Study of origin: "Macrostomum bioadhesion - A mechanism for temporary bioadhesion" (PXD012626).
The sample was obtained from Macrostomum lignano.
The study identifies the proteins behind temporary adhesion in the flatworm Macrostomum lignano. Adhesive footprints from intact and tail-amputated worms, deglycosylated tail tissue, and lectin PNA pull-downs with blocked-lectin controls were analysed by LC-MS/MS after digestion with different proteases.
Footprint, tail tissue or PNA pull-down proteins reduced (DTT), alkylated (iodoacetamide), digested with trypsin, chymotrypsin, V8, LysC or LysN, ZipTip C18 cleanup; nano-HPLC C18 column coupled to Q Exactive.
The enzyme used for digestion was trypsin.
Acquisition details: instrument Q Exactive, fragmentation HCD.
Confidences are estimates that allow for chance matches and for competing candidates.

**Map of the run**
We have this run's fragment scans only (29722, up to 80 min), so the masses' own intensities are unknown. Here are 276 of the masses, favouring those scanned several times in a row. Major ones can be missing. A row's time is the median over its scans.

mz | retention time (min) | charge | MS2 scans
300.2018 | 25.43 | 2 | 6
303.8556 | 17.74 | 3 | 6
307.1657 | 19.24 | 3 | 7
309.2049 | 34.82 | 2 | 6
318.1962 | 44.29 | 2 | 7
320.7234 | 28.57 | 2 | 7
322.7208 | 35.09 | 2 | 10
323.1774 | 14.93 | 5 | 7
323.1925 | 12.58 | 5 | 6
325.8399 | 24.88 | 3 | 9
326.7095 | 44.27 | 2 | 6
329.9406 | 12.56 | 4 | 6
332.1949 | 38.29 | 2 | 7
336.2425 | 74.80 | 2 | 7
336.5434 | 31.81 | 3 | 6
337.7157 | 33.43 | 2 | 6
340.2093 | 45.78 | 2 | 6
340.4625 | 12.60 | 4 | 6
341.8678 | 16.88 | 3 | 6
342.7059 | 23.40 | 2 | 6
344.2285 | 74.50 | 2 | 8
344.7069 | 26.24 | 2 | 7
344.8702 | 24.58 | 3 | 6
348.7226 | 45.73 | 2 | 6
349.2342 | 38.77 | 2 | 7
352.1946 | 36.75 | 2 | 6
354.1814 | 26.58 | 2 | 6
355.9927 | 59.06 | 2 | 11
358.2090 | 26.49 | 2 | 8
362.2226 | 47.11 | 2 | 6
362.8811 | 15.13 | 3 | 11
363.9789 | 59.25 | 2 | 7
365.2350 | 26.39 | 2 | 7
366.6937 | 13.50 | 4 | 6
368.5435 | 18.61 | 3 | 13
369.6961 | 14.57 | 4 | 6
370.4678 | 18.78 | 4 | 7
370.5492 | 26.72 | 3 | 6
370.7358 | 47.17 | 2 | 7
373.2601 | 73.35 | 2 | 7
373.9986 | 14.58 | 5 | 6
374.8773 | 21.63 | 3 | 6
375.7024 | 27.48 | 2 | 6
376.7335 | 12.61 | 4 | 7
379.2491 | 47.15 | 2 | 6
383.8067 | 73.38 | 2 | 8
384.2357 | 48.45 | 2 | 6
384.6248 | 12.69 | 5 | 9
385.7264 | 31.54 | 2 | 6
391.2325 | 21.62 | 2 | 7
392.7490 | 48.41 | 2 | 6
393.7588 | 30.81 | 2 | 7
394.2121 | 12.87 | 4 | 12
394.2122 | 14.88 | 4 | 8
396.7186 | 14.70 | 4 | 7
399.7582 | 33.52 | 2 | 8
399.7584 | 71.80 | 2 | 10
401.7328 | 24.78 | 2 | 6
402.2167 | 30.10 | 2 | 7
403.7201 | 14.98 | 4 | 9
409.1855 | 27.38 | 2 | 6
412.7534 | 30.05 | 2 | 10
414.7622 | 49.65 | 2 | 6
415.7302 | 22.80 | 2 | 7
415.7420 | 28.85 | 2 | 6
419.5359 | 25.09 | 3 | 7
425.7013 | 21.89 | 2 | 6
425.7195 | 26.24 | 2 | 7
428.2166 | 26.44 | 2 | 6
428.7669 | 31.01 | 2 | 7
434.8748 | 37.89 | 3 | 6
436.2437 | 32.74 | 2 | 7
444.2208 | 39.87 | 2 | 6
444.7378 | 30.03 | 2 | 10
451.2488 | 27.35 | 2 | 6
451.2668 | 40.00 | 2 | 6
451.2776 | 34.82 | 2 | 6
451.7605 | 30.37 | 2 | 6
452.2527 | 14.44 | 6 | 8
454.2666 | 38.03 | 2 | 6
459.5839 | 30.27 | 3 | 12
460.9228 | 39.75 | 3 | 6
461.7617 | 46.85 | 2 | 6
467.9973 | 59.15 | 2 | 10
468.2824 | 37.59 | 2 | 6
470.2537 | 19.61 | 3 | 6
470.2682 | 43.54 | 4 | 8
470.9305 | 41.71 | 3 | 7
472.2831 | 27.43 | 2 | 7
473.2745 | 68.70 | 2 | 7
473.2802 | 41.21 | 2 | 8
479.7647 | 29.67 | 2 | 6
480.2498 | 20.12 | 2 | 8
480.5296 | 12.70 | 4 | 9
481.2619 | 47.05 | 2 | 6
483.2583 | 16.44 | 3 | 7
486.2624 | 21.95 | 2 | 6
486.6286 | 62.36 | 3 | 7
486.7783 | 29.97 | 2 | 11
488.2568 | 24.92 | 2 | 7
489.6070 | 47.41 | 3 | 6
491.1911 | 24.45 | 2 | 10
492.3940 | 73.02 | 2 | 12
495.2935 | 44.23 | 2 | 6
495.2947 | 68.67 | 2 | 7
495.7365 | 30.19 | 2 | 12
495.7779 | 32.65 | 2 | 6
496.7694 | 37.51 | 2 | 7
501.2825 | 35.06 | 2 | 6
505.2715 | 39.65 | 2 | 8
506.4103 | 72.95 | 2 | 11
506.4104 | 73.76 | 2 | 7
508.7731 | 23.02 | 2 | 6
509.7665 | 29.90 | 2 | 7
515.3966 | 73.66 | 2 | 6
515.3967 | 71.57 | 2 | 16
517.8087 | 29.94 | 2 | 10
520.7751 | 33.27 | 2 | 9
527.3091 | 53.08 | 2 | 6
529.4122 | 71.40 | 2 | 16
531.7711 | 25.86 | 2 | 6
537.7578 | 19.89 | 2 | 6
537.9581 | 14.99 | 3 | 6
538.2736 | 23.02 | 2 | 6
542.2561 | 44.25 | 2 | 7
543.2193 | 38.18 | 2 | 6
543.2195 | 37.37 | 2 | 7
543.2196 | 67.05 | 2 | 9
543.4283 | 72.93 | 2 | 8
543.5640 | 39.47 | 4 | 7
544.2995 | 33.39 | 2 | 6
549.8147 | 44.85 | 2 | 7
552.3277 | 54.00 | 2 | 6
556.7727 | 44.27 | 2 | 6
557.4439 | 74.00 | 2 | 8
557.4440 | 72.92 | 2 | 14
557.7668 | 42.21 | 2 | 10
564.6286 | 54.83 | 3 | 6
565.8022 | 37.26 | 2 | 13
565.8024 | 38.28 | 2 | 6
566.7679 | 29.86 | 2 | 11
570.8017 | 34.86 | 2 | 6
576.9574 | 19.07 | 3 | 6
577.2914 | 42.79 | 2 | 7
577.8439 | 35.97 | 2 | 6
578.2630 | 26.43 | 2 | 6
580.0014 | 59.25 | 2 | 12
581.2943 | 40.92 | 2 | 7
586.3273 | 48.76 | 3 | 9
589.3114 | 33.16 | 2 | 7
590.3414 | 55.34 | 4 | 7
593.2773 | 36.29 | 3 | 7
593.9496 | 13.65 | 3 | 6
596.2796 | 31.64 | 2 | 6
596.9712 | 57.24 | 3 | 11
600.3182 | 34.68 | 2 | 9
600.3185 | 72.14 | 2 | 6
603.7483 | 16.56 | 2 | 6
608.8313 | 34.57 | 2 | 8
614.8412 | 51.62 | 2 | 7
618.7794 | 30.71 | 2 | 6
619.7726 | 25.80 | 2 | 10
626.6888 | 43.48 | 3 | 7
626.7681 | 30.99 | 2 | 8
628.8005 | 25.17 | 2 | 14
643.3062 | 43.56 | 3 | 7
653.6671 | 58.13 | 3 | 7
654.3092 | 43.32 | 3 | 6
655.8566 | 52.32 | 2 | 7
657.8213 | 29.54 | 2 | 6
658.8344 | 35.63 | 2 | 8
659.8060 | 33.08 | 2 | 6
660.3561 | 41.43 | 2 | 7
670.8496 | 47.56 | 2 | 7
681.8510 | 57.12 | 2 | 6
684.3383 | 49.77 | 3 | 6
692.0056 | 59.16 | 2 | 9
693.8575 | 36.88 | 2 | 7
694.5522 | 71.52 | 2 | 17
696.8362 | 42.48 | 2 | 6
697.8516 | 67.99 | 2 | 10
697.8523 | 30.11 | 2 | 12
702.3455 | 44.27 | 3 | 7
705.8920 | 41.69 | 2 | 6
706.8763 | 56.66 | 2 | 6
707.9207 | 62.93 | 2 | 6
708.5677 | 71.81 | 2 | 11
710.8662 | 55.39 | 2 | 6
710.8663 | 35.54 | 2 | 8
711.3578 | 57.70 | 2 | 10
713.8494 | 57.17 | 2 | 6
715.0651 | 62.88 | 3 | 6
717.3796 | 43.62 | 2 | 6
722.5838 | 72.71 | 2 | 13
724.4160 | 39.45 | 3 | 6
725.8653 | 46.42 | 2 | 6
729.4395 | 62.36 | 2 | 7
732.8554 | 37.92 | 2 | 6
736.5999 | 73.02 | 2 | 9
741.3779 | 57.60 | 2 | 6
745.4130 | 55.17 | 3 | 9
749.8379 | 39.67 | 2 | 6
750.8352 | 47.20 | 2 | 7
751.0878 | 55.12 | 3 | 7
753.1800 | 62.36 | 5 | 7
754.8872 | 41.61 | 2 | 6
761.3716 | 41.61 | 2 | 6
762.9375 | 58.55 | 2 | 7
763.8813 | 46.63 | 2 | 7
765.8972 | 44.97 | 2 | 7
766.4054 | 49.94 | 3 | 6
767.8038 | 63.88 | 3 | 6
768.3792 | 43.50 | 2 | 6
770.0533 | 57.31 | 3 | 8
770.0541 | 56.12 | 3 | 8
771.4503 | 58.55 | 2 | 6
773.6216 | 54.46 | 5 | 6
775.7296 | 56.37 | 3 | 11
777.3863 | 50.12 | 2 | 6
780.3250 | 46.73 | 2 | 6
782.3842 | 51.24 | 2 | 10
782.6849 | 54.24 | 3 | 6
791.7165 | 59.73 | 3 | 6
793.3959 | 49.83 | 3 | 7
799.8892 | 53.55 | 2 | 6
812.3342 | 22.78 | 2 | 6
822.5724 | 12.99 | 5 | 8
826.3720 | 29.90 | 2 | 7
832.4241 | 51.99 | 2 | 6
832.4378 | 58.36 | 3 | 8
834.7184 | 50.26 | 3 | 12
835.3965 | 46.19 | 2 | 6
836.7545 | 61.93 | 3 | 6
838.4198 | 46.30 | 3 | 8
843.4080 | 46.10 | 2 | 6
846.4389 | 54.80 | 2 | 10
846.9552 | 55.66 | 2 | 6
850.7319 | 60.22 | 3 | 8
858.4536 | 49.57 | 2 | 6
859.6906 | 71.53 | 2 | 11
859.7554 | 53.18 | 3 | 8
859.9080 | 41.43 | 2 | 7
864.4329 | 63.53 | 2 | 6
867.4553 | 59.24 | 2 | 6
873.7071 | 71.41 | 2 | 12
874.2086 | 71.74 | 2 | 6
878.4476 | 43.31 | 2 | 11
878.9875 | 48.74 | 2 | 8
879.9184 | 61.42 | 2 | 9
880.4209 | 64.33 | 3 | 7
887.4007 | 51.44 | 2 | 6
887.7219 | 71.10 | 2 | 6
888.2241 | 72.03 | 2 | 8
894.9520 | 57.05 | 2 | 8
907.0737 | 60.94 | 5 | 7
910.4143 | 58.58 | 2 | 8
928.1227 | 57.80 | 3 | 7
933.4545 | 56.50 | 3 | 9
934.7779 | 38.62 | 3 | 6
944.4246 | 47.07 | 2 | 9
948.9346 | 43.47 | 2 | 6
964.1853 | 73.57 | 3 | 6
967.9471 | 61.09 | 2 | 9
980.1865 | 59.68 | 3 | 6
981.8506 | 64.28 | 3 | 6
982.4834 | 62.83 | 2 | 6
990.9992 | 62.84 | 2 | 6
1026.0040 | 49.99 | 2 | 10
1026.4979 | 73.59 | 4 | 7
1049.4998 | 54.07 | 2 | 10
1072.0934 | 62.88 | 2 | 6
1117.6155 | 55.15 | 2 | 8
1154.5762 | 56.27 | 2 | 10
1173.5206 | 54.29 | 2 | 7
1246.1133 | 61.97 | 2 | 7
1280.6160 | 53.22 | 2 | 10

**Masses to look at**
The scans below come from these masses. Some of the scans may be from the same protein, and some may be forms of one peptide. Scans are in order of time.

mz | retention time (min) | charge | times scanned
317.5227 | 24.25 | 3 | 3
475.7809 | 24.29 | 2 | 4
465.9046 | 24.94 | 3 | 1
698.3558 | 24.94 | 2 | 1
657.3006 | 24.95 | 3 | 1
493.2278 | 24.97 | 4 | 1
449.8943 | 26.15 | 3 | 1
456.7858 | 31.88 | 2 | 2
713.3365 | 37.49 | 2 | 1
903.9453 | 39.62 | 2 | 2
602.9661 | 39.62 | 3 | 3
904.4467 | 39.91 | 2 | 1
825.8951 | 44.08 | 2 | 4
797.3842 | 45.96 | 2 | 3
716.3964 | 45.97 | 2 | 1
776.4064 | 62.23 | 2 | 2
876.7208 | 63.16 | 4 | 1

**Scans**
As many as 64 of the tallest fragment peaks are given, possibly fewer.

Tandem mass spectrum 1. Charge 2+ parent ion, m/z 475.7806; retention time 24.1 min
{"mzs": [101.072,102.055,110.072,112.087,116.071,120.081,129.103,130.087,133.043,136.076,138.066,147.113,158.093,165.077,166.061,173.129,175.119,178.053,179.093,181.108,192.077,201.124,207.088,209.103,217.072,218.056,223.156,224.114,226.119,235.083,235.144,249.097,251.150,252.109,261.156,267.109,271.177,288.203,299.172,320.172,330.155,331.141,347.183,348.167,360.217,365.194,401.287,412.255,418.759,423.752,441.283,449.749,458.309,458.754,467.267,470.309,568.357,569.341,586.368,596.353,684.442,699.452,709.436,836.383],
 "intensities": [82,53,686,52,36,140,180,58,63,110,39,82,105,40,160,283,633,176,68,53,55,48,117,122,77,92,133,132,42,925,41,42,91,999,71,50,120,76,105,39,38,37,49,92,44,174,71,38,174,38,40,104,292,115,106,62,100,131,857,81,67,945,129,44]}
Top hit: NHIQGIIR
Certainty: very high, 99%
Other contenders: none
Fragment matches:
175.12 y1 +R
288.20 y2 +I
401.29 y3 +I
458.31 y4 +G
586.37 y5 +Q
699.45 y6 +I
418.76 y7^2+ +H
252.11 b2 +NH
365.19 b3 +I
158.09 y1-NH3
271.18 y2-NH3
441.28 y4-NH3
569.34 y5-NH3
235.08 b2-NH3
347.18 b3-H2O
348.17 b3-NH3
224.11 a2
467.27 precursor-NH3^2+
223.16 HI-CO internal
251.15 HI internal
299.17 IQG internal
412.26 IQGI internal
101.07 Q immonium
110.07 H immonium
112.09 R-NH3 immonium

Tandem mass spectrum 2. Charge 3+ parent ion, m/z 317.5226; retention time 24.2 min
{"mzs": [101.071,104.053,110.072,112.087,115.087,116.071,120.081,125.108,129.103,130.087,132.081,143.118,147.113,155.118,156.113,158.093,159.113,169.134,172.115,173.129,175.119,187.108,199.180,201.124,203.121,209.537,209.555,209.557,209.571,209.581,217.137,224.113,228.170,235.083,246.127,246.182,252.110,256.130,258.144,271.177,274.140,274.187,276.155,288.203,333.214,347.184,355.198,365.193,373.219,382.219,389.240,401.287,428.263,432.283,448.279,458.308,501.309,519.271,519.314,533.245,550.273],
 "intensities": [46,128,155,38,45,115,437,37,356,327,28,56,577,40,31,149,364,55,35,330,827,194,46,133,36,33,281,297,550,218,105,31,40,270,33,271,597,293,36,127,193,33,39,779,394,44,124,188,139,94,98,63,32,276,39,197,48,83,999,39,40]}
The same neutral mass as scan 1, at another charge and at about the same time. Recurring here: that scan's b2, b3, y1, y2, y3 and y4.
Top hit: NHIQGIIR
Certainty: very high, 99%
Other contenders: none
Fragment matches:
175.12 y1 +R
288.20 y2 +I
401.29 y3 +I
458.31 y4 +G
252.11 b2 +NH
365.19 b3 +I
550.27 b5 +QG
158.09 y1-NH3
271.18 y2-NH3
235.08 b2-NH3
347.18 b3-H2O
533.25 b5-NH3
224.11 a2
101.07 Q immonium
110.07 H immonium
112.09 R-NH3 immonium

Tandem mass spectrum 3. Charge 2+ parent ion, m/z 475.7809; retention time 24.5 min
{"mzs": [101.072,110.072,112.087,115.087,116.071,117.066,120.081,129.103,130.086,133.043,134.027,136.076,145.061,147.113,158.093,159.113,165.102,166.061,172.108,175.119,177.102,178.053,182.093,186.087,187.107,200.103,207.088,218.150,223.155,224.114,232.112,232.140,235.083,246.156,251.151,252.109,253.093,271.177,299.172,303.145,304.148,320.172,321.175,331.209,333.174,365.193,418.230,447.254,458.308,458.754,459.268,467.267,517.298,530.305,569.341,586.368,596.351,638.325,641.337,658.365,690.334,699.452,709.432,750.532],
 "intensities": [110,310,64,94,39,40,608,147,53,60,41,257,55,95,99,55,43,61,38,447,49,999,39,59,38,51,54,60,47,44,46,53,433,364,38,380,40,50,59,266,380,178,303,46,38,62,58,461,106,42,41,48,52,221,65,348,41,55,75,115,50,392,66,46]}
The same precursor as scan 1 and at about the same time. The peaks in common include that scan's b2, b3, y1, y4, y5 and y6.
Top hit: NHIQGIIR
Certainty: high, 95%
Other contenders: none
Fragment matches:
175.12 y1 +R
458.31 y4 +GII
586.37 y5 +Q
699.45 y6 +I
252.11 b2 +NH
365.19 b3 +I
158.09 y1-NH3
271.18 y2-NH3
569.34 y5-NH3
235.08 b2-NH3
224.11 a2
467.27 precursor-NH3^2+
299.17 IQG internal
101.07 Q immonium
110.07 H immonium
112.09 R-NH3 immonium

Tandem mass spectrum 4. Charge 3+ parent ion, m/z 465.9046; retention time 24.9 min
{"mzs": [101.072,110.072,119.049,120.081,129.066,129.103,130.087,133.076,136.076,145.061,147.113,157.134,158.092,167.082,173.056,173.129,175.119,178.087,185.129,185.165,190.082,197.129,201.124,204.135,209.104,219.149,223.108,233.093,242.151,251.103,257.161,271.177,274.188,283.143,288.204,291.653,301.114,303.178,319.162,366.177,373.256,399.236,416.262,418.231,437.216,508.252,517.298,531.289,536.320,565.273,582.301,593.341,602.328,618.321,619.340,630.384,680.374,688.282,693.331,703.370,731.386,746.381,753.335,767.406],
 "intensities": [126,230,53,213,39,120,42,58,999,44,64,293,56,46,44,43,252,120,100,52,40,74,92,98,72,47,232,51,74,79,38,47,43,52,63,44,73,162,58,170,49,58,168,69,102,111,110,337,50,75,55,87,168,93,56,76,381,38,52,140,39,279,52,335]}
Top hit: DLHAAGQTADQIR
Certainty: very high, 99%
Other contenders: none
Fragment matches:
175.12 y1 +R
288.20 y2 +I
416.26 y3 +Q
531.29 y4 +D
602.33 y5 +A
703.37 y6 +T
366.18 b3 +DLH
437.22 b4 +A
508.25 b5 +A
565.27 b6 +G
283.14 b6^2+
693.33 b7 +Q
158.09 y1-NH3
271.18 y2-NH3
399.24 y3-NH3
201.12 a2
101.07 Q immonium
110.07 H immonium

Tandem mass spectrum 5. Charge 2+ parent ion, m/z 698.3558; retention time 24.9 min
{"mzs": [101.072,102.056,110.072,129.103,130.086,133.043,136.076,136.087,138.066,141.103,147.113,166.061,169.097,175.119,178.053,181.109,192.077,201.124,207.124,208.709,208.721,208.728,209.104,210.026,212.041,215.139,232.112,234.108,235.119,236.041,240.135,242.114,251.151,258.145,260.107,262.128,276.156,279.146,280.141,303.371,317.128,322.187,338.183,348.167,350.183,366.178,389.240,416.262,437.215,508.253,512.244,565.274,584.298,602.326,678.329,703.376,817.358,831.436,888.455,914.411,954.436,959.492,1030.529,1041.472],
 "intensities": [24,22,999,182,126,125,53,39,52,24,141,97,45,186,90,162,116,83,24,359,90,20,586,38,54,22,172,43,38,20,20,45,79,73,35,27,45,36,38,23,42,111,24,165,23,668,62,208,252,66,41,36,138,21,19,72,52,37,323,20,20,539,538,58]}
Same neutral mass as scan 4, at another charge and at about the same time. Recurring here: that scan's b3, b4, b5, b6, y1, y3, y5 and y6.
Top hit: DLHAAGQTADQIR
Certainty: very high, 99%
Other contenders: none
Fragment matches:
175.12 y1 +R
416.26 y3 +QI
602.33 y5 +AD
703.38 y6 +T
831.44 y7 +Q
888.46 y8 +G
959.49 y9 +A
1030.53 y10 +A
584.30 y11^2+ +H
366.18 b3 +DLH
437.22 b4 +A
508.25 b5 +A
565.27 b6 +G
348.17 b3-H2O
201.12 a2
338.18 a3
181.11 HA-CO internal
209.10 HA internal
251.15 LH internal
280.14 HAA internal
322.19 LHA internal
101.07 Q immonium
110.07 H immonium

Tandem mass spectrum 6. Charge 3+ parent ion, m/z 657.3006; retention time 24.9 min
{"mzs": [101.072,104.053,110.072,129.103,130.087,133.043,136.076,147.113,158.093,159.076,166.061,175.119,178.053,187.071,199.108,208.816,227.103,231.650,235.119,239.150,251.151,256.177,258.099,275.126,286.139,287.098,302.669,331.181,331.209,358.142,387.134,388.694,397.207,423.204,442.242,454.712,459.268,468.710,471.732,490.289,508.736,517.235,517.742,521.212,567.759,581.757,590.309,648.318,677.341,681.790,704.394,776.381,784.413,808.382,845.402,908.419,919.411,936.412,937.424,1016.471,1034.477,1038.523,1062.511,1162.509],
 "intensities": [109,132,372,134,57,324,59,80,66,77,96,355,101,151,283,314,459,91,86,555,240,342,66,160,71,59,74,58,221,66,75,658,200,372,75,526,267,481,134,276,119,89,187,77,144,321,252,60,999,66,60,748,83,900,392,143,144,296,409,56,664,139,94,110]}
Top hit: VRPHGGGDC[Carbamidomethyl]PEMSMQGVR
Certainty: very high, 99%
Other contenders: none
Fragment matches:
175.12 y1 +R
331.21 y3 +GV
459.27 y4 +Q
590.31 y5 +M
677.34 y6 +S
808.38 y7 +M
937.42 y8 +E
1034.48 y9 +P
517.74 y9^2+
256.18 b2 +VR
490.29 b4 +PH
302.67 b6^2+ +GG
331.18 b7^2+ +G
776.38 b8 +D
388.69 b8^2+
936.41 b9 +C[Carbamidomethyl]
468.71 b9^2+
517.24 b10^2+ +P
1162.51 b11 +E
581.76 b11^2+
158.09 y1-NH3
442.24 y4-NH3
919.41 y8-H2O
1016.47 y9-H2O
508.74 y9-H2O^2+
239.15 b2-NH3
681.79 b13-H2O^2+
908.42 a9
199.11 PE-CO internal
227.10 PE internal
235.12 PH internal
287.10 GGGD internal
358.14 PEM internal
387.13 C[Carbamidomethyl]PE internal
521.21 PHGGGD internal
101.07 Q immonium
104.05 M immonium
110.07 H immonium
133.04 C(cam) immonium

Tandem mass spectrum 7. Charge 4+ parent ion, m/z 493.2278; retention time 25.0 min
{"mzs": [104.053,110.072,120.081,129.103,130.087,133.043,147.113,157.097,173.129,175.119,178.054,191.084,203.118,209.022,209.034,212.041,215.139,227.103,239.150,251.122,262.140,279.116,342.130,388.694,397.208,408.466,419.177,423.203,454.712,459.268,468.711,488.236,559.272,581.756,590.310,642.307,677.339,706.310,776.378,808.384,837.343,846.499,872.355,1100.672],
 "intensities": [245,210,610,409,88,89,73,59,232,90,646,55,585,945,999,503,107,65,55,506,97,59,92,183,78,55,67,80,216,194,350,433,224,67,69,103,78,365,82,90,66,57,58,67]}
Same neutral mass as scan 6, at another charge and at about the same time. Shared peaks include that scan's b8^2+, b9^2+, b11^2+, y1, y4, y5, y6 and y7.
Top hit: VRPHGGGDC[Carbamidomethyl]PEMSMQGVR
Certainty: high, 90%
Other contenders: none
Fragment matches:
175.12 y1 +R
459.27 y4 +QGV
590.31 y5 +M
677.34 y6 +S
808.38 y7 +M
776.38 b8
388.69 b8^2+
468.71 b9^2+ +C[Carbamidomethyl]
581.76 b11^2+ +PE
239.15 b2-NH3
104.05 M immonium
110.07 H immonium
133.04 C(cam) immonium

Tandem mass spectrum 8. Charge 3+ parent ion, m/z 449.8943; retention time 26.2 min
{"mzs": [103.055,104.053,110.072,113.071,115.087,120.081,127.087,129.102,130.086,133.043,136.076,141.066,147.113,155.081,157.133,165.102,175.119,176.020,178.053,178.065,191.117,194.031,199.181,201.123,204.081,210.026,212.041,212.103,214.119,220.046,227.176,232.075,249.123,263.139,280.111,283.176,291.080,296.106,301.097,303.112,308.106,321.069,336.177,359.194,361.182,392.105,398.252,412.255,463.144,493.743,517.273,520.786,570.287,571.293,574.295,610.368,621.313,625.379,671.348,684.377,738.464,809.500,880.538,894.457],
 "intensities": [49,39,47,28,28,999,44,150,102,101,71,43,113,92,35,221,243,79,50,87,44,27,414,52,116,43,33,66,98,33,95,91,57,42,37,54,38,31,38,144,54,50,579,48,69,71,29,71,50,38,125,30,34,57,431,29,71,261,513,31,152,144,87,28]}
Top hit: FC[Carbamidomethyl]C[Carbamidomethyl]AAIGRPPAK
Certainty: very high, 99%
Other contenders: none
Fragment matches:
147.11 y1 +K
412.26 y4 +PPA
625.38 y6 +GR
738.46 y7 +I
809.50 y8 +A
880.54 y9 +A
520.79 y10^2+ +C[Carbamidomethyl]
308.11 b2 +FC[Carbamidomethyl]
129.10 y1-H2O
130.09 y1-NH3
201.12 y2-NH3
280.11 a2
303.11 C[Carbamidomethyl]AA internal
392.11 C[Carbamidomethyl]C[Carbamidomethyl]A internal
398.25 AIGR internal
463.14 C[Carbamidomethyl]C[Carbamidomethyl]AA internal
120.08 F immonium
133.04 C(cam) immonium

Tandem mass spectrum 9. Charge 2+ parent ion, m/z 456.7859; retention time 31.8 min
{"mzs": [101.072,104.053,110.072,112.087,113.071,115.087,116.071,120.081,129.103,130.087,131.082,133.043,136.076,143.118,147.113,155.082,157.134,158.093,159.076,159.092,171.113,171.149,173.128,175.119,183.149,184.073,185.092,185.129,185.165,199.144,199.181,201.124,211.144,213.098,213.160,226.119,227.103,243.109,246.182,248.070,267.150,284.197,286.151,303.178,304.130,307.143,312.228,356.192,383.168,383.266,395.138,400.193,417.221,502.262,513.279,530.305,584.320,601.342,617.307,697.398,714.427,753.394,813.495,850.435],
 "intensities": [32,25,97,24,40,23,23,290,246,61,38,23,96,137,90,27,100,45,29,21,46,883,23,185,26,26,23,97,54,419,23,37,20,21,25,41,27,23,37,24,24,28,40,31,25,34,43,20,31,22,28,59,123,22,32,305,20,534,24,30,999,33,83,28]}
Top hit: VVLALNQR
Certainty: very high, 99%
Other contenders: none
Fragment matches:
175.12 y1 +R
303.18 y2 +Q
417.22 y3 +N
530.31 y4 +L
601.34 y5 +A
714.43 y6 +L
813.50 y7 +V
199.14 b2 +VV
312.23 b3 +L
383.27 b4 +A
158.09 y1-NH3
286.15 y2-NH3
400.19 y3-NH3
513.28 y4-NH3
584.32 y5-NH3
697.40 y6-NH3
171.15 a2
157.13 LA-CO internal
185.13 LA internal
185.17 VL-CO internal
213.16 VL internal
243.11 NQ internal
284.20 VLA internal
356.19 LNQ internal
101.07 Q immonium
112.09 R-NH3 immonium

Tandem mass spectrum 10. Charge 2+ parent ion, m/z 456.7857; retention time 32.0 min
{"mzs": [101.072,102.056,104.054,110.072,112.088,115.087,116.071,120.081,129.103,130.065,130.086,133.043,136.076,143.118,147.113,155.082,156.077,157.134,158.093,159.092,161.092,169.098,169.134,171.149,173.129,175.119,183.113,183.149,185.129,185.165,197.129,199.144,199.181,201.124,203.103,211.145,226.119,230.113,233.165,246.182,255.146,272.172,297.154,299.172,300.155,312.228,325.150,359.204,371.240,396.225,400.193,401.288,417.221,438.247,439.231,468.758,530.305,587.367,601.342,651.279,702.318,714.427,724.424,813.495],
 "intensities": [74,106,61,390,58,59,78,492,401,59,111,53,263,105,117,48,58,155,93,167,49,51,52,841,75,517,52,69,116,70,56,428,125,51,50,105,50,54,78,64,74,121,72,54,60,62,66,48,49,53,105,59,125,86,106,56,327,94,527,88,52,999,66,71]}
The same precursor as scan 9 and at about the same time. The peaks in common include that scan's b2, b3, y1, y3, y4, y5, y6 and y7.
Top hit: VVLALNQR
Certainty: very high, 99%
Other contenders: none
Fragment matches:
175.12 y1 +R
417.22 y3 +NQ
530.31 y4 +L
601.34 y5 +A
714.43 y6 +L
813.50 y7 +V
199.14 b2 +VV
312.23 b3 +L
158.09 y1-NH3
400.19 y3-NH3
171.15 a2
157.13 LA-CO internal
185.13 LA internal
299.17 ALN internal
101.07 Q immonium
112.09 R-NH3 immonium

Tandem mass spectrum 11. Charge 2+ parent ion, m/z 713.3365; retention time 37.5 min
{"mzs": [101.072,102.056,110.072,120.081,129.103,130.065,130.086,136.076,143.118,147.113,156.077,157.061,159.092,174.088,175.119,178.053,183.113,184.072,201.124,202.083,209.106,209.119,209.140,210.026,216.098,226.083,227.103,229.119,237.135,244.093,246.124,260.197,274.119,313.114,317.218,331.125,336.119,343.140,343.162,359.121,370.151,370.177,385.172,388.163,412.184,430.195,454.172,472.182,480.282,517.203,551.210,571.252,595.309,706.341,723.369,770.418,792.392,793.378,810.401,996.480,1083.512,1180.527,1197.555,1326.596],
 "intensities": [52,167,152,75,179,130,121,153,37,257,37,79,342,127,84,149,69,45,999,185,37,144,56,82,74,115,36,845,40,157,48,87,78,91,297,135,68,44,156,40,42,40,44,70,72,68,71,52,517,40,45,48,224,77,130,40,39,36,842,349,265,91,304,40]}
Top hit: VENSWSQDYGLK
Certainty: very high, 99%
Other contenders: none
Fragment matches:
147.11 y1 +K
260.20 y2 +L
317.22 y3 +G
480.28 y4 +Y
595.31 y5 +D
723.37 y6 +Q
810.40 y7 +S
996.48 y8 +W
1083.51 y9 +S
1197.56 y10 +N
1326.60 y11 +E
229.12 b2 +VE
343.16 b3 +N
430.20 b4 +S
129.10 y1-H2O
130.09 y1-NH3
706.34 y6-NH3
792.39 y7-H2O
793.38 y7-NH3
1180.53 y10-NH3
412.18 b4-H2O
201.12 a2
174.09 NS-CO internal
184.07 NS-H2O internal
202.08 NS internal
216.10 SQ internal
226.08 EN-H2O internal
244.09 EN internal
246.12 SW-CO internal
274.12 SW internal
313.11 ENS-H2O internal
331.13 ENS internal
336.12 DYG internal
370.15 NSW-H2O internal
388.16 NSW internal
517.20 ENSW internal
101.07 Q immonium
102.06 E immonium
136.08 Y immonium
159.09 W immonium

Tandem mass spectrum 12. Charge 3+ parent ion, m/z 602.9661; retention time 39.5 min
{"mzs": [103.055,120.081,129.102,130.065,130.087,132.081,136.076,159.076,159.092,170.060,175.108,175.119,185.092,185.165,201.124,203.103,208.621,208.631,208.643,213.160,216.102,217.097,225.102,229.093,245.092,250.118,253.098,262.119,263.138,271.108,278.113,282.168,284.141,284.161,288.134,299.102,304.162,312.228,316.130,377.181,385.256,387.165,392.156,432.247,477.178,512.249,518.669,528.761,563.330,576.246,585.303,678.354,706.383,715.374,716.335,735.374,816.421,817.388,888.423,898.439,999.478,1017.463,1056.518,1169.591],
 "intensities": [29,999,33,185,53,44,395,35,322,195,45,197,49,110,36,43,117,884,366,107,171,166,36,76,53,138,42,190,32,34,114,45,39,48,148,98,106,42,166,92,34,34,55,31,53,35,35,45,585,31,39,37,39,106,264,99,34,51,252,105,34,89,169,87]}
Top hit: FNNYVLGTYGDPYKR
Certainty: very high, 99%
Other contenders: none
Fragment matches:
175.12 y1 +R
563.33 y4 +PYK
282.17 y4^2+
678.35 y5 +D
735.37 y6 +G
898.44 y7 +Y
999.48 y8 +T
1056.52 y9 +G
528.76 y9^2+
1169.59 y10 +L
585.30 y10^2+
262.12 b2 +FN
245.09 b2-NH3
377.18 NYV internal
392.16 NNY internal
120.08 F immonium
136.08 Y immonium

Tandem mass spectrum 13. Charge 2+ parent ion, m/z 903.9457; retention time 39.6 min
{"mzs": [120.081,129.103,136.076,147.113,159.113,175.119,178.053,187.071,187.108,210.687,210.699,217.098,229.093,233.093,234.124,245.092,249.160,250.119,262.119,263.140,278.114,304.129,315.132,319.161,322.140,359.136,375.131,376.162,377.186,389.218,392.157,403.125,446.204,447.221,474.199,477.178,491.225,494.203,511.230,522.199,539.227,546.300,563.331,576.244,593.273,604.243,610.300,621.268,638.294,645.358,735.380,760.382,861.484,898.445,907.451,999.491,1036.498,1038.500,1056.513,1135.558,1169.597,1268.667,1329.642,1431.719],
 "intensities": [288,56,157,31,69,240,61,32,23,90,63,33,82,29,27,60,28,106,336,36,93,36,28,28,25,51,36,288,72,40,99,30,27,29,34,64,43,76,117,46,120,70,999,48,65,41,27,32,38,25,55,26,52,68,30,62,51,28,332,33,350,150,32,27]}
The same neutral mass as scan 12, at another charge and at about the same time. Shared peaks include scan 12's b2, y1, y4, y6, y7, y8, y9 and y10.
Top hit: FNNYVLGTYGDPYKR
Certainty: very high, 99%
Other contenders: none
Fragment matches:
175.12 y1 +R
563.33 y4 +PYK
735.38 y6 +GD
898.45 y7 +Y
999.49 y8 +T
1056.51 y9 +G
1169.60 y10 +L
1268.67 y11 +V
1431.72 y12 +Y
262.12 b2 +FN
376.16 b3 +N
539.23 b4 +Y
638.29 b5 +V
546.30 y4-NH3
1038.50 y9-H2O
245.09 b2-NH3
359.14 b3-NH3
522.20 b4-NH3
621.27 b5-NH3
234.12 a2
511.23 a4
610.30 a5
229.09 NN internal
250.12 NY-CO internal
263.14 YV internal
278.11 NY internal
304.13 GTY-H2O internal
322.14 GTY internal
377.19 NYV internal
389.22 PYK internal
392.16 NNY internal
491.23 NNYV internal
120.08 F immonium
136.08 Y immonium

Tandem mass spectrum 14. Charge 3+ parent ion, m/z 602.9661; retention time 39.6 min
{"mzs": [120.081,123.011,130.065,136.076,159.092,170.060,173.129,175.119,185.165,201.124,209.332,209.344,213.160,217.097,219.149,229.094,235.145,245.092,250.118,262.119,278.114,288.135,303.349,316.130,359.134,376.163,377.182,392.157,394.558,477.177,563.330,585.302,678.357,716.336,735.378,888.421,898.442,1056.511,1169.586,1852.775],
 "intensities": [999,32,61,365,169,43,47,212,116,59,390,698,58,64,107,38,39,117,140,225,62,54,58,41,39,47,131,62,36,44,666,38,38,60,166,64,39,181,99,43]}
Same precursor as scan 12 and at about the same time. Shared peaks include scan 12's y1, y4, y5, y6, y7, y9, y10 and y10^2+.
Top hit: FNNYVLGTYGDPYKR
Certainty: very high, 99%
Other contenders: none
Fragment matches:
175.12 y1 +R
563.33 y4 +PYK
678.36 y5 +D
735.38 y6 +G
898.44 y7 +Y
1056.51 y9 +GT
1169.59 y10 +L
585.30 y10^2+
262.12 b2 +FN
376.16 b3 +N
245.09 b2-NH3
359.13 b3-NH3
185.17 VL-CO internal
213.16 VL internal
229.09 NN internal
250.12 NY-CO internal
278.11 NY internal
377.18 NYV internal
392.16 NNY internal
120.08 F immonium
136.08 Y immonium

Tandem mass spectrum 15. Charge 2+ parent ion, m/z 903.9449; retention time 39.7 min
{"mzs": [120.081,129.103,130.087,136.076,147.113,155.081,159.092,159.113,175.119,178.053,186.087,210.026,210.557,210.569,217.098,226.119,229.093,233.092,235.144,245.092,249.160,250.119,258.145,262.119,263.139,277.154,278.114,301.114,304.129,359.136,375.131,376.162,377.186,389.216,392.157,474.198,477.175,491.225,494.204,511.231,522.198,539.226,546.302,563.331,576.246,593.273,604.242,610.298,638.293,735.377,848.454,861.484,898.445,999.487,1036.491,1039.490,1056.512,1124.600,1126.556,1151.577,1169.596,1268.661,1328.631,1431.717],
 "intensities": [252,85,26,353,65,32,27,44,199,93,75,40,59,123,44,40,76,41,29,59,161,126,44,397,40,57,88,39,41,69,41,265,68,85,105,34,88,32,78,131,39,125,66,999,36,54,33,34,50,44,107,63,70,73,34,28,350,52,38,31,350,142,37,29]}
Same neutral mass as scan 12, at another charge and at about the same time. Shared peaks include scan 12's b2, y1, y4, y6, y7, y8, y9 and y10.
Top hit: FNNYVLGTYGDPYKR
Certainty: very high, 99%
Other contenders: none
Fragment matches:
175.12 y1 +R
563.33 y4 +PYK
735.38 y6 +GD
898.45 y7 +Y
999.49 y8 +T
1056.51 y9 +G
1169.60 y10 +L
1268.66 y11 +V
1431.72 y12 +Y
262.12 b2 +FN
376.16 b3 +N
539.23 b4 +Y
638.29 b5 +V
546.30 y4-NH3
1039.49 y9-NH3
1151.58 y10-H2O
245.09 b2-NH3
359.14 b3-NH3
522.20 b4-NH3
511.23 a4
610.30 a5
229.09 NN internal
235.14 YV-CO internal
250.12 NY-CO internal
263.14 YV internal
278.11 NY internal
377.19 NYV internal
389.22 PYK internal
392.16 NNY internal
491.23 NNYV internal
120.08 F immonium
136.08 Y immonium

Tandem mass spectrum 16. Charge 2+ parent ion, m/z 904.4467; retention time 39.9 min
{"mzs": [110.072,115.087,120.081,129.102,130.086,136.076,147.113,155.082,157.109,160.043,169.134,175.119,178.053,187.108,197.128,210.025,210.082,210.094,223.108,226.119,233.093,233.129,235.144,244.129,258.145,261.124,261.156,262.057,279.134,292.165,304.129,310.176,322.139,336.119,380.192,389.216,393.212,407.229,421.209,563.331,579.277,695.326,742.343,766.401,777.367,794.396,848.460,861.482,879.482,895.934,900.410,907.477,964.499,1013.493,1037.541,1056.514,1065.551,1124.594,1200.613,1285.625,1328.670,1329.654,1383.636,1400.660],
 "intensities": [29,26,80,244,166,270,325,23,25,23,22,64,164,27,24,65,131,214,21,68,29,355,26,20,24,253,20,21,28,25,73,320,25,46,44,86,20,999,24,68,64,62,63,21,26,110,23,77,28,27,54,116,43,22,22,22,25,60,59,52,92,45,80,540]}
Top hit: RFNNYVLGTYGDPYK as its M+1 isotope
Certainty: very high, 99%
Other contenders: none
Fragment matches:
147.11 y1 +K
310.18 y2 +Y
407.23 y3 +P
579.28 y5 +GD
742.34 y6 +Y
900.41 y8 +GT
1013.49 y9 +L
695.33 b5
794.40 b6 +V
907.48 b7 +L
964.50 b8 +G
1065.55 b9 +T
1285.63 b11 +YG
1400.66 b12 +D
129.10 y1-H2O
130.09 y1-NH3
292.17 y2-H2O
389.22 y3-H2O
777.37 b6-NH3
1383.64 b12-NH3
766.40 a6
879.48 a7
233.13 PY-CO internal
261.12 PY internal
304.13 GTY-H2O internal
322.14 GTY internal
336.12 YGD internal
120.08 F immonium
136.08 Y immonium

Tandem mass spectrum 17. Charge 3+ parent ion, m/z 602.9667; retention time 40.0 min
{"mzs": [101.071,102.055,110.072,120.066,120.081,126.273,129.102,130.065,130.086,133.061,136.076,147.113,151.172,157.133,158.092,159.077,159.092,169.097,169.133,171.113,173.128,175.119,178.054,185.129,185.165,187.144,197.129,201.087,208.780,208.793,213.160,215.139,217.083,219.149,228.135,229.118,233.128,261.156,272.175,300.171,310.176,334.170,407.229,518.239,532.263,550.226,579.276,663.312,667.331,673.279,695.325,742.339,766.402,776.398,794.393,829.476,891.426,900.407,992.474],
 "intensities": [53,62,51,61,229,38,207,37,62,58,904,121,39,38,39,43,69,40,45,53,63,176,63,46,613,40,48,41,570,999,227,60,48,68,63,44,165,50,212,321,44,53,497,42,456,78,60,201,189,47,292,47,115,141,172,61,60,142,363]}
Top hit: RFNNYVLGTYGDPYK
Certainty: very high, 99%
Other contenders: none
Fragment matches:
147.11 y1 +K
310.18 y2 +Y
407.23 y3 +P
579.28 y5 +GD
742.34 y6 +Y
900.41 y8 +GT
532.26 b4
695.33 b5 +Y
794.39 b6 +V
129.10 y1-H2O
130.09 y1-NH3
667.33 a5
766.40 a6
120.08 F immonium
136.08 Y immonium
Likely also present: VITDILC[Carbamidomethyl]EGGK [z=2] - b2 213.16, y3 261.16, y5 550.23, y6 663.31, y7 776.40, y8 891.43, y9 992.47

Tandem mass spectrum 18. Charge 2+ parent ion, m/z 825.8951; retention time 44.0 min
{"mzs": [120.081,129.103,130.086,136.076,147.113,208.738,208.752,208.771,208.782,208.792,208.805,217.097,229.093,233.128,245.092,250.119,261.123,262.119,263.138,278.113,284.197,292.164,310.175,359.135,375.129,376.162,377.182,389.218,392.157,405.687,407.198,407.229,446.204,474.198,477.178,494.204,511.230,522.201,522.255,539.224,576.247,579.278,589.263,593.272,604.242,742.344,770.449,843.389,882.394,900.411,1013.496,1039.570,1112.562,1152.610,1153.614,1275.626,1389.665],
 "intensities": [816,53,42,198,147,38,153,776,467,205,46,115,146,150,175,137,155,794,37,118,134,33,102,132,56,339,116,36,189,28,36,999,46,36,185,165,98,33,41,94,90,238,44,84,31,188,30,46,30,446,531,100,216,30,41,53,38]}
Relative to scan 15, this peptide measures about 156.10 Da lighter. The peaks in common include scan 15's b2, b3 and b4. Shifted by that mass: scan 15's y4 to 407.23 (y3 here), y6 to 579.28 (y5 here), y7 to 742.34 (y6 here), y8 to 843.39 (y7 here), y9 to 900.41 (y8 here).
Top hit: FNNYVLGTYGDPYK
Certainty: very high, 99%
Other contenders: none
Fragment matches:
147.11 y1 +K
310.18 y2 +Y
407.23 y3 +P
522.26 y4 +D
579.28 y5 +G
742.34 y6 +Y
843.39 y7 +T
900.41 y8 +G
1013.50 y9 +L
1112.56 y10 +V
1275.63 y11 +Y
1389.67 y12 +N
262.12 b2 +FN
376.16 b3 +N
539.22 b4 +Y
129.10 y1-H2O
130.09 y1-NH3
292.16 y2-H2O
389.22 y3-H2O
882.39 y8-H2O
245.09 b2-NH3
359.14 b3-NH3
522.20 b4-NH3
511.23 a4
229.09 NN internal
233.13 PY-CO internal
250.12 NY-CO internal
261.12 PY internal
263.14 YV internal
278.11 NY internal
377.18 NYV internal
392.16 NNY internal
120.08 F immonium
136.08 Y immonium

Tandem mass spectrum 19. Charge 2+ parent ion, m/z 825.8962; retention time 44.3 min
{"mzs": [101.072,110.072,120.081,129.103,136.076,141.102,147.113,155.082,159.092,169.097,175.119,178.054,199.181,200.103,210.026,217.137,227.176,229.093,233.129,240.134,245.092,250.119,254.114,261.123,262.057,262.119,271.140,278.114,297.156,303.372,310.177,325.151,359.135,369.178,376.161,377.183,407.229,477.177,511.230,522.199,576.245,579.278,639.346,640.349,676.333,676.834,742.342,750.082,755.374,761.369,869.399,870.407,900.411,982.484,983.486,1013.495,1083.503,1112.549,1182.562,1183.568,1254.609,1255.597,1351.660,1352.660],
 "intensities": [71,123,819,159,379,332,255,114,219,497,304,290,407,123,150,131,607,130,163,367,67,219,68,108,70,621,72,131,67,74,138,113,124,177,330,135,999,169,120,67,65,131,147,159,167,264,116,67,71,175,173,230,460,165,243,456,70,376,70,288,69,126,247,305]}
Same precursor as scan 18 and at about the same time. Shared peaks include scan 18's b3, y1, y2, y3, y5, y6, y8 and y9.
Top hit: FNNYVLGTYGDPYK
Certainty: very high, 99%
Other contenders: none
Fragment matches:
147.11 y1 +K
310.18 y2 +Y
407.23 y3 +P
579.28 y5 +GD
742.34 y6 +Y
900.41 y8 +GT
1013.50 y9 +L
262.12 b2 +FN
376.16 b3 +N
129.10 y1-H2O
245.09 b2-NH3
359.14 b3-NH3
522.20 b4-NH3
377.18 NYV internal
120.08 F immonium
136.08 Y immonium
Likely also present: ILAPAAEIDDSYITR [z=2] - y1 175.12, b2 227.18, y5 639.35, y7 869.40, y8 982.48, y10 1182.56

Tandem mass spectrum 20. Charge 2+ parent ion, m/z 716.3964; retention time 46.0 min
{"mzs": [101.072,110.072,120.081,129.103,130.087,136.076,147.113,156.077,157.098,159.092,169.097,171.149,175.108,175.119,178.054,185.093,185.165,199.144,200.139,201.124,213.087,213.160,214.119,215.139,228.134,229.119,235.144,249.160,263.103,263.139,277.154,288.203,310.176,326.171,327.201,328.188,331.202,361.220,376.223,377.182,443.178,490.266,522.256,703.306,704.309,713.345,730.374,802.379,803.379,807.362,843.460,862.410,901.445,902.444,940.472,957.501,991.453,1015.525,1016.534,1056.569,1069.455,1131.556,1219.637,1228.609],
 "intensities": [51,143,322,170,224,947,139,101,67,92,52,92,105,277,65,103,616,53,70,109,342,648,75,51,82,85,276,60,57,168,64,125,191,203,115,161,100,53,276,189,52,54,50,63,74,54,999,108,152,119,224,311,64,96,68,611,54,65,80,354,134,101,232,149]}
Top hit: VLYVNLPSEELR
Certainty: very high, 99%
Other contenders: none
Fragment matches:
175.12 y1 +R
288.20 y2 +L
730.37 y6
843.46 y7 +L
957.50 y8 +N
1056.57 y9 +V
1219.64 y10 +Y
213.16 b2 +VL
376.22 b3 +Y
713.35 y6-NH3
940.47 y8-NH3
185.17 a2
157.10 PS-CO internal
185.09 PS internal
200.14 NL-CO internal
214.12 VN internal
228.13 NL internal
235.14 YV-CO internal
249.16 LY-CO internal
263.14 YV internal
277.15 LY internal
327.20 VNL internal
377.18 YVN internal
443.18 PSEE internal
490.27 LYVN internal
136.08 Y immonium

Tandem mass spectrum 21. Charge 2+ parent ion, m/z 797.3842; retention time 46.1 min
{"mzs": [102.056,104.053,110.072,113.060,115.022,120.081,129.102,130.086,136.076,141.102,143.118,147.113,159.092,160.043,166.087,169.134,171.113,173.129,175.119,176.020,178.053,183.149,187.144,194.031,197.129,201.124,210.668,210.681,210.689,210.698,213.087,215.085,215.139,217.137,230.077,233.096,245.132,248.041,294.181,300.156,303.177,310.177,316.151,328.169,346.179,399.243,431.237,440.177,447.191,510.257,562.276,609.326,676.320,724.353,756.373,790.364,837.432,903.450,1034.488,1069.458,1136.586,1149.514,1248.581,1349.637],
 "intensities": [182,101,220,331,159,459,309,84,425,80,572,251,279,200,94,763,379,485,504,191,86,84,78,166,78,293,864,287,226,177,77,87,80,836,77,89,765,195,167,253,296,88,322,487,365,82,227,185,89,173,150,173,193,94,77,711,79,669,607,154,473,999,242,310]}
Top hit: LMTVDMLNNMQGAR
Certainty: very high, 99%
Other contenders: none
Fragment matches:
175.12 y1 +R
303.18 y3 +GA
431.24 y4 +Q
562.28 y5 +M
676.32 y6 +N
790.36 y7 +N
903.45 y8 +L
1034.49 y9 +M
1149.51 y10 +D
1248.58 y11 +V
1349.64 y12 +T
245.13 b2 +LM
346.18 b3 +T
328.17 b3-H2O
217.14 a2
173.13 TV-CO internal
201.12 TV internal
215.09 MT-H2O internal
233.10 MT internal
316.15 TVD internal
447.19 MTVD internal
104.05 M immonium

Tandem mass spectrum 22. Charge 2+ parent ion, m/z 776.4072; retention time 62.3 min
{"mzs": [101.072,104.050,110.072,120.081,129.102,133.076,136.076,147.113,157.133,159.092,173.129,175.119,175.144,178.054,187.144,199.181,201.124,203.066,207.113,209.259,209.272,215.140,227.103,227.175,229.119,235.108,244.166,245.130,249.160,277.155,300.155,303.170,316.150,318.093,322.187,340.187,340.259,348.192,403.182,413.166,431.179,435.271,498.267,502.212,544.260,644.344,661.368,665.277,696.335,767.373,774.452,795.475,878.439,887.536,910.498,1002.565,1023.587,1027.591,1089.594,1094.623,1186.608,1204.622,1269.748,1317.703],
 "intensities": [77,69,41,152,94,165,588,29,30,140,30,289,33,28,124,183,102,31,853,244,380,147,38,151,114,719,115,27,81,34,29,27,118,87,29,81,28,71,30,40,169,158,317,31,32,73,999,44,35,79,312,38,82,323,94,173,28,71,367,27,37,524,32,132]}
Top hit: AYIDSDLLPELFR
Certainty: very high, 99%
Other contenders: none
Fragment matches:
175.12 y1 +R
322.19 y2 +F
435.27 y3 +L
661.37 y5 +PE
774.45 y6 +L
887.54 y7 +L
1002.57 y8 +D
1089.59 y9 +S
1204.62 y10 +D
1317.70 y11 +I
235.11 b2 +AY
348.19 b3 +I
665.28 b6 +DSD
644.34 y5-NH3
1186.61 y10-H2O
207.11 a2
199.18 LL-CO internal
201.12 ID-CO internal
203.07 DS internal
227.10 PE internal
227.18 LL internal
229.12 ID internal
249.16 YI-CO internal
277.16 YI internal
316.15 IDS internal
318.09 DSD internal
340.19 LPE internal
431.18 IDSD internal
120.08 F immonium
136.08 Y immonium

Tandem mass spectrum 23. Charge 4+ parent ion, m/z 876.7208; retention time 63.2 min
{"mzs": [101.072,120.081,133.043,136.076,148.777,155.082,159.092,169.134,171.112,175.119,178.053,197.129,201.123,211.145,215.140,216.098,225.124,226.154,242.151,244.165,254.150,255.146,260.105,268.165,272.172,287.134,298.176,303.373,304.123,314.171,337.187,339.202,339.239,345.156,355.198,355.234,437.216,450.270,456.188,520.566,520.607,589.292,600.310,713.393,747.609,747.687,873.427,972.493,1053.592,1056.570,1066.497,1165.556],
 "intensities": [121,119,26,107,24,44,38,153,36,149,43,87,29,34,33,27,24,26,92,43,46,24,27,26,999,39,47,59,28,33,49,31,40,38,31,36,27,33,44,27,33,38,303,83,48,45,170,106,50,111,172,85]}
Top hit: IGPVTPLQFYQEHVKPLVDLGAQVC[Carbamidomethyl]LVNDPR as its M+1 isotope
Certainty: high, 90%
Other contenders: none
Fragment matches:
175.12 y1 +R
272.17 y2 +P
600.31 y5 +VND
713.39 y6 +L
873.43 y7 +C[Carbamidomethyl]
437.22 y7^2+
972.49 y8 +V
171.11 b2 +IG
268.17 b3 +P
255.15 y2-NH3
1056.57 y19-H2O^2+
450.27 b5-H2O
155.08 GP internal
169.13 PV-CO internal
197.13 PV internal
201.12 VT internal
211.15 PL internal
226.15 KP internal
242.15 LQ internal
254.15 GPV internal
260.11 VC[Carbamidomethyl] internal
298.18 PVT internal
339.20 PLQ internal
339.24 KPL internal
355.20 GPVT internal
101.07 Q immonium
120.08 F immonium
133.04 C(cam) immonium
136.08 Y immonium

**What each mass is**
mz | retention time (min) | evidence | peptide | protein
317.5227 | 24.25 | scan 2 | NHIQGIIR | a variant or close relative of VWFA domain-containing protein (A0A267GD50)
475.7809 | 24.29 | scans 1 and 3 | NHIQGIIR | a variant or close relative of VWFA domain-containing protein (A0A267GD50)
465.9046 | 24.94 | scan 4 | DLHAAGQTADQIR | Bleomycin hydrolase (A0A1I8G844)
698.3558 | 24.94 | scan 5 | DLHAAGQTADQIR | Bleomycin hydrolase (A0A1I8G844)
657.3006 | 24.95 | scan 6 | VRPHGGGDC[Carbamidomethyl]PEMSMQGVR | a variant or close relative of VWFA domain-containing protein (A0A267GD50)
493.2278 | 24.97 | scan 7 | VRPHGGGDC[Carbamidomethyl]PEMSMQGVR | a variant or close relative of VWFA domain-containing protein (A0A267GD50)
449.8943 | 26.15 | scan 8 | FC[Carbamidomethyl]C[Carbamidomethyl]AAIGRPPAK | Bleomycin hydrolase (A0A1I8G844)
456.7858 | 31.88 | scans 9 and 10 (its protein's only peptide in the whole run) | VVLALNQR | Glutathione transferase (A0A1I8F2T9) (rests on one peptide)
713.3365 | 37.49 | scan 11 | VENSWSQDYGLK | Bleomycin hydrolase (A0A1I8G844)
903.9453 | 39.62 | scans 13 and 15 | FNNYVLGTYGDPYKR | a variant or close relative of VWFA domain-containing protein (A0A267GD50)
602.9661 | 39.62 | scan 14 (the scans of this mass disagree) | FNNYVLGTYGDPYKR | a variant or close relative of VWFA domain-containing protein (A0A267GD50)
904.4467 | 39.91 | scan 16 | RFNNYVLGTYGDPYK as its M+1 isotope | a variant or close relative of VWFA domain-containing protein (A0A267GD50)
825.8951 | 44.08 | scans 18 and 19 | FNNYVLGTYGDPYK | a variant or close relative of VWFA domain-containing protein (A0A267GD50)
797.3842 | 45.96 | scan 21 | LMTVDMLNNMQGAR | Bleomycin hydrolase (A0A1I8G844)
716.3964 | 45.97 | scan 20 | VLYVNLPSEELR | Bleomycin hydrolase (A0A1I8G844)
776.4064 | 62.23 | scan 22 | AYIDSDLLPELFR | Bleomycin hydrolase (A0A1I8G844)
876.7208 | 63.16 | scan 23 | IGPVTPLQFYQEHVKPLVDLGAQVC[Carbamidomethyl]LVNDPR as its M+1 isotope | Bleomycin hydrolase (A0A1I8G844)

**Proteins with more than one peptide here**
- Scans 1, 2, 3, 6, 7, 12, 13, 14, 15, 16, 17, 18 and 19: 5 peptides of VWFA domain-containing protein (BOX15_Mlig028212g1, A0A267GD50) or of its close relatives.
- Scans 4, 5, 8, 11, 20, 21, 22 and 23: 7 peptides of Bleomycin hydrolase (A0A1I8G844). These scans cover residues 213-250, 281-311, 317-330, 332-343 and 428-439 of its 489 residues.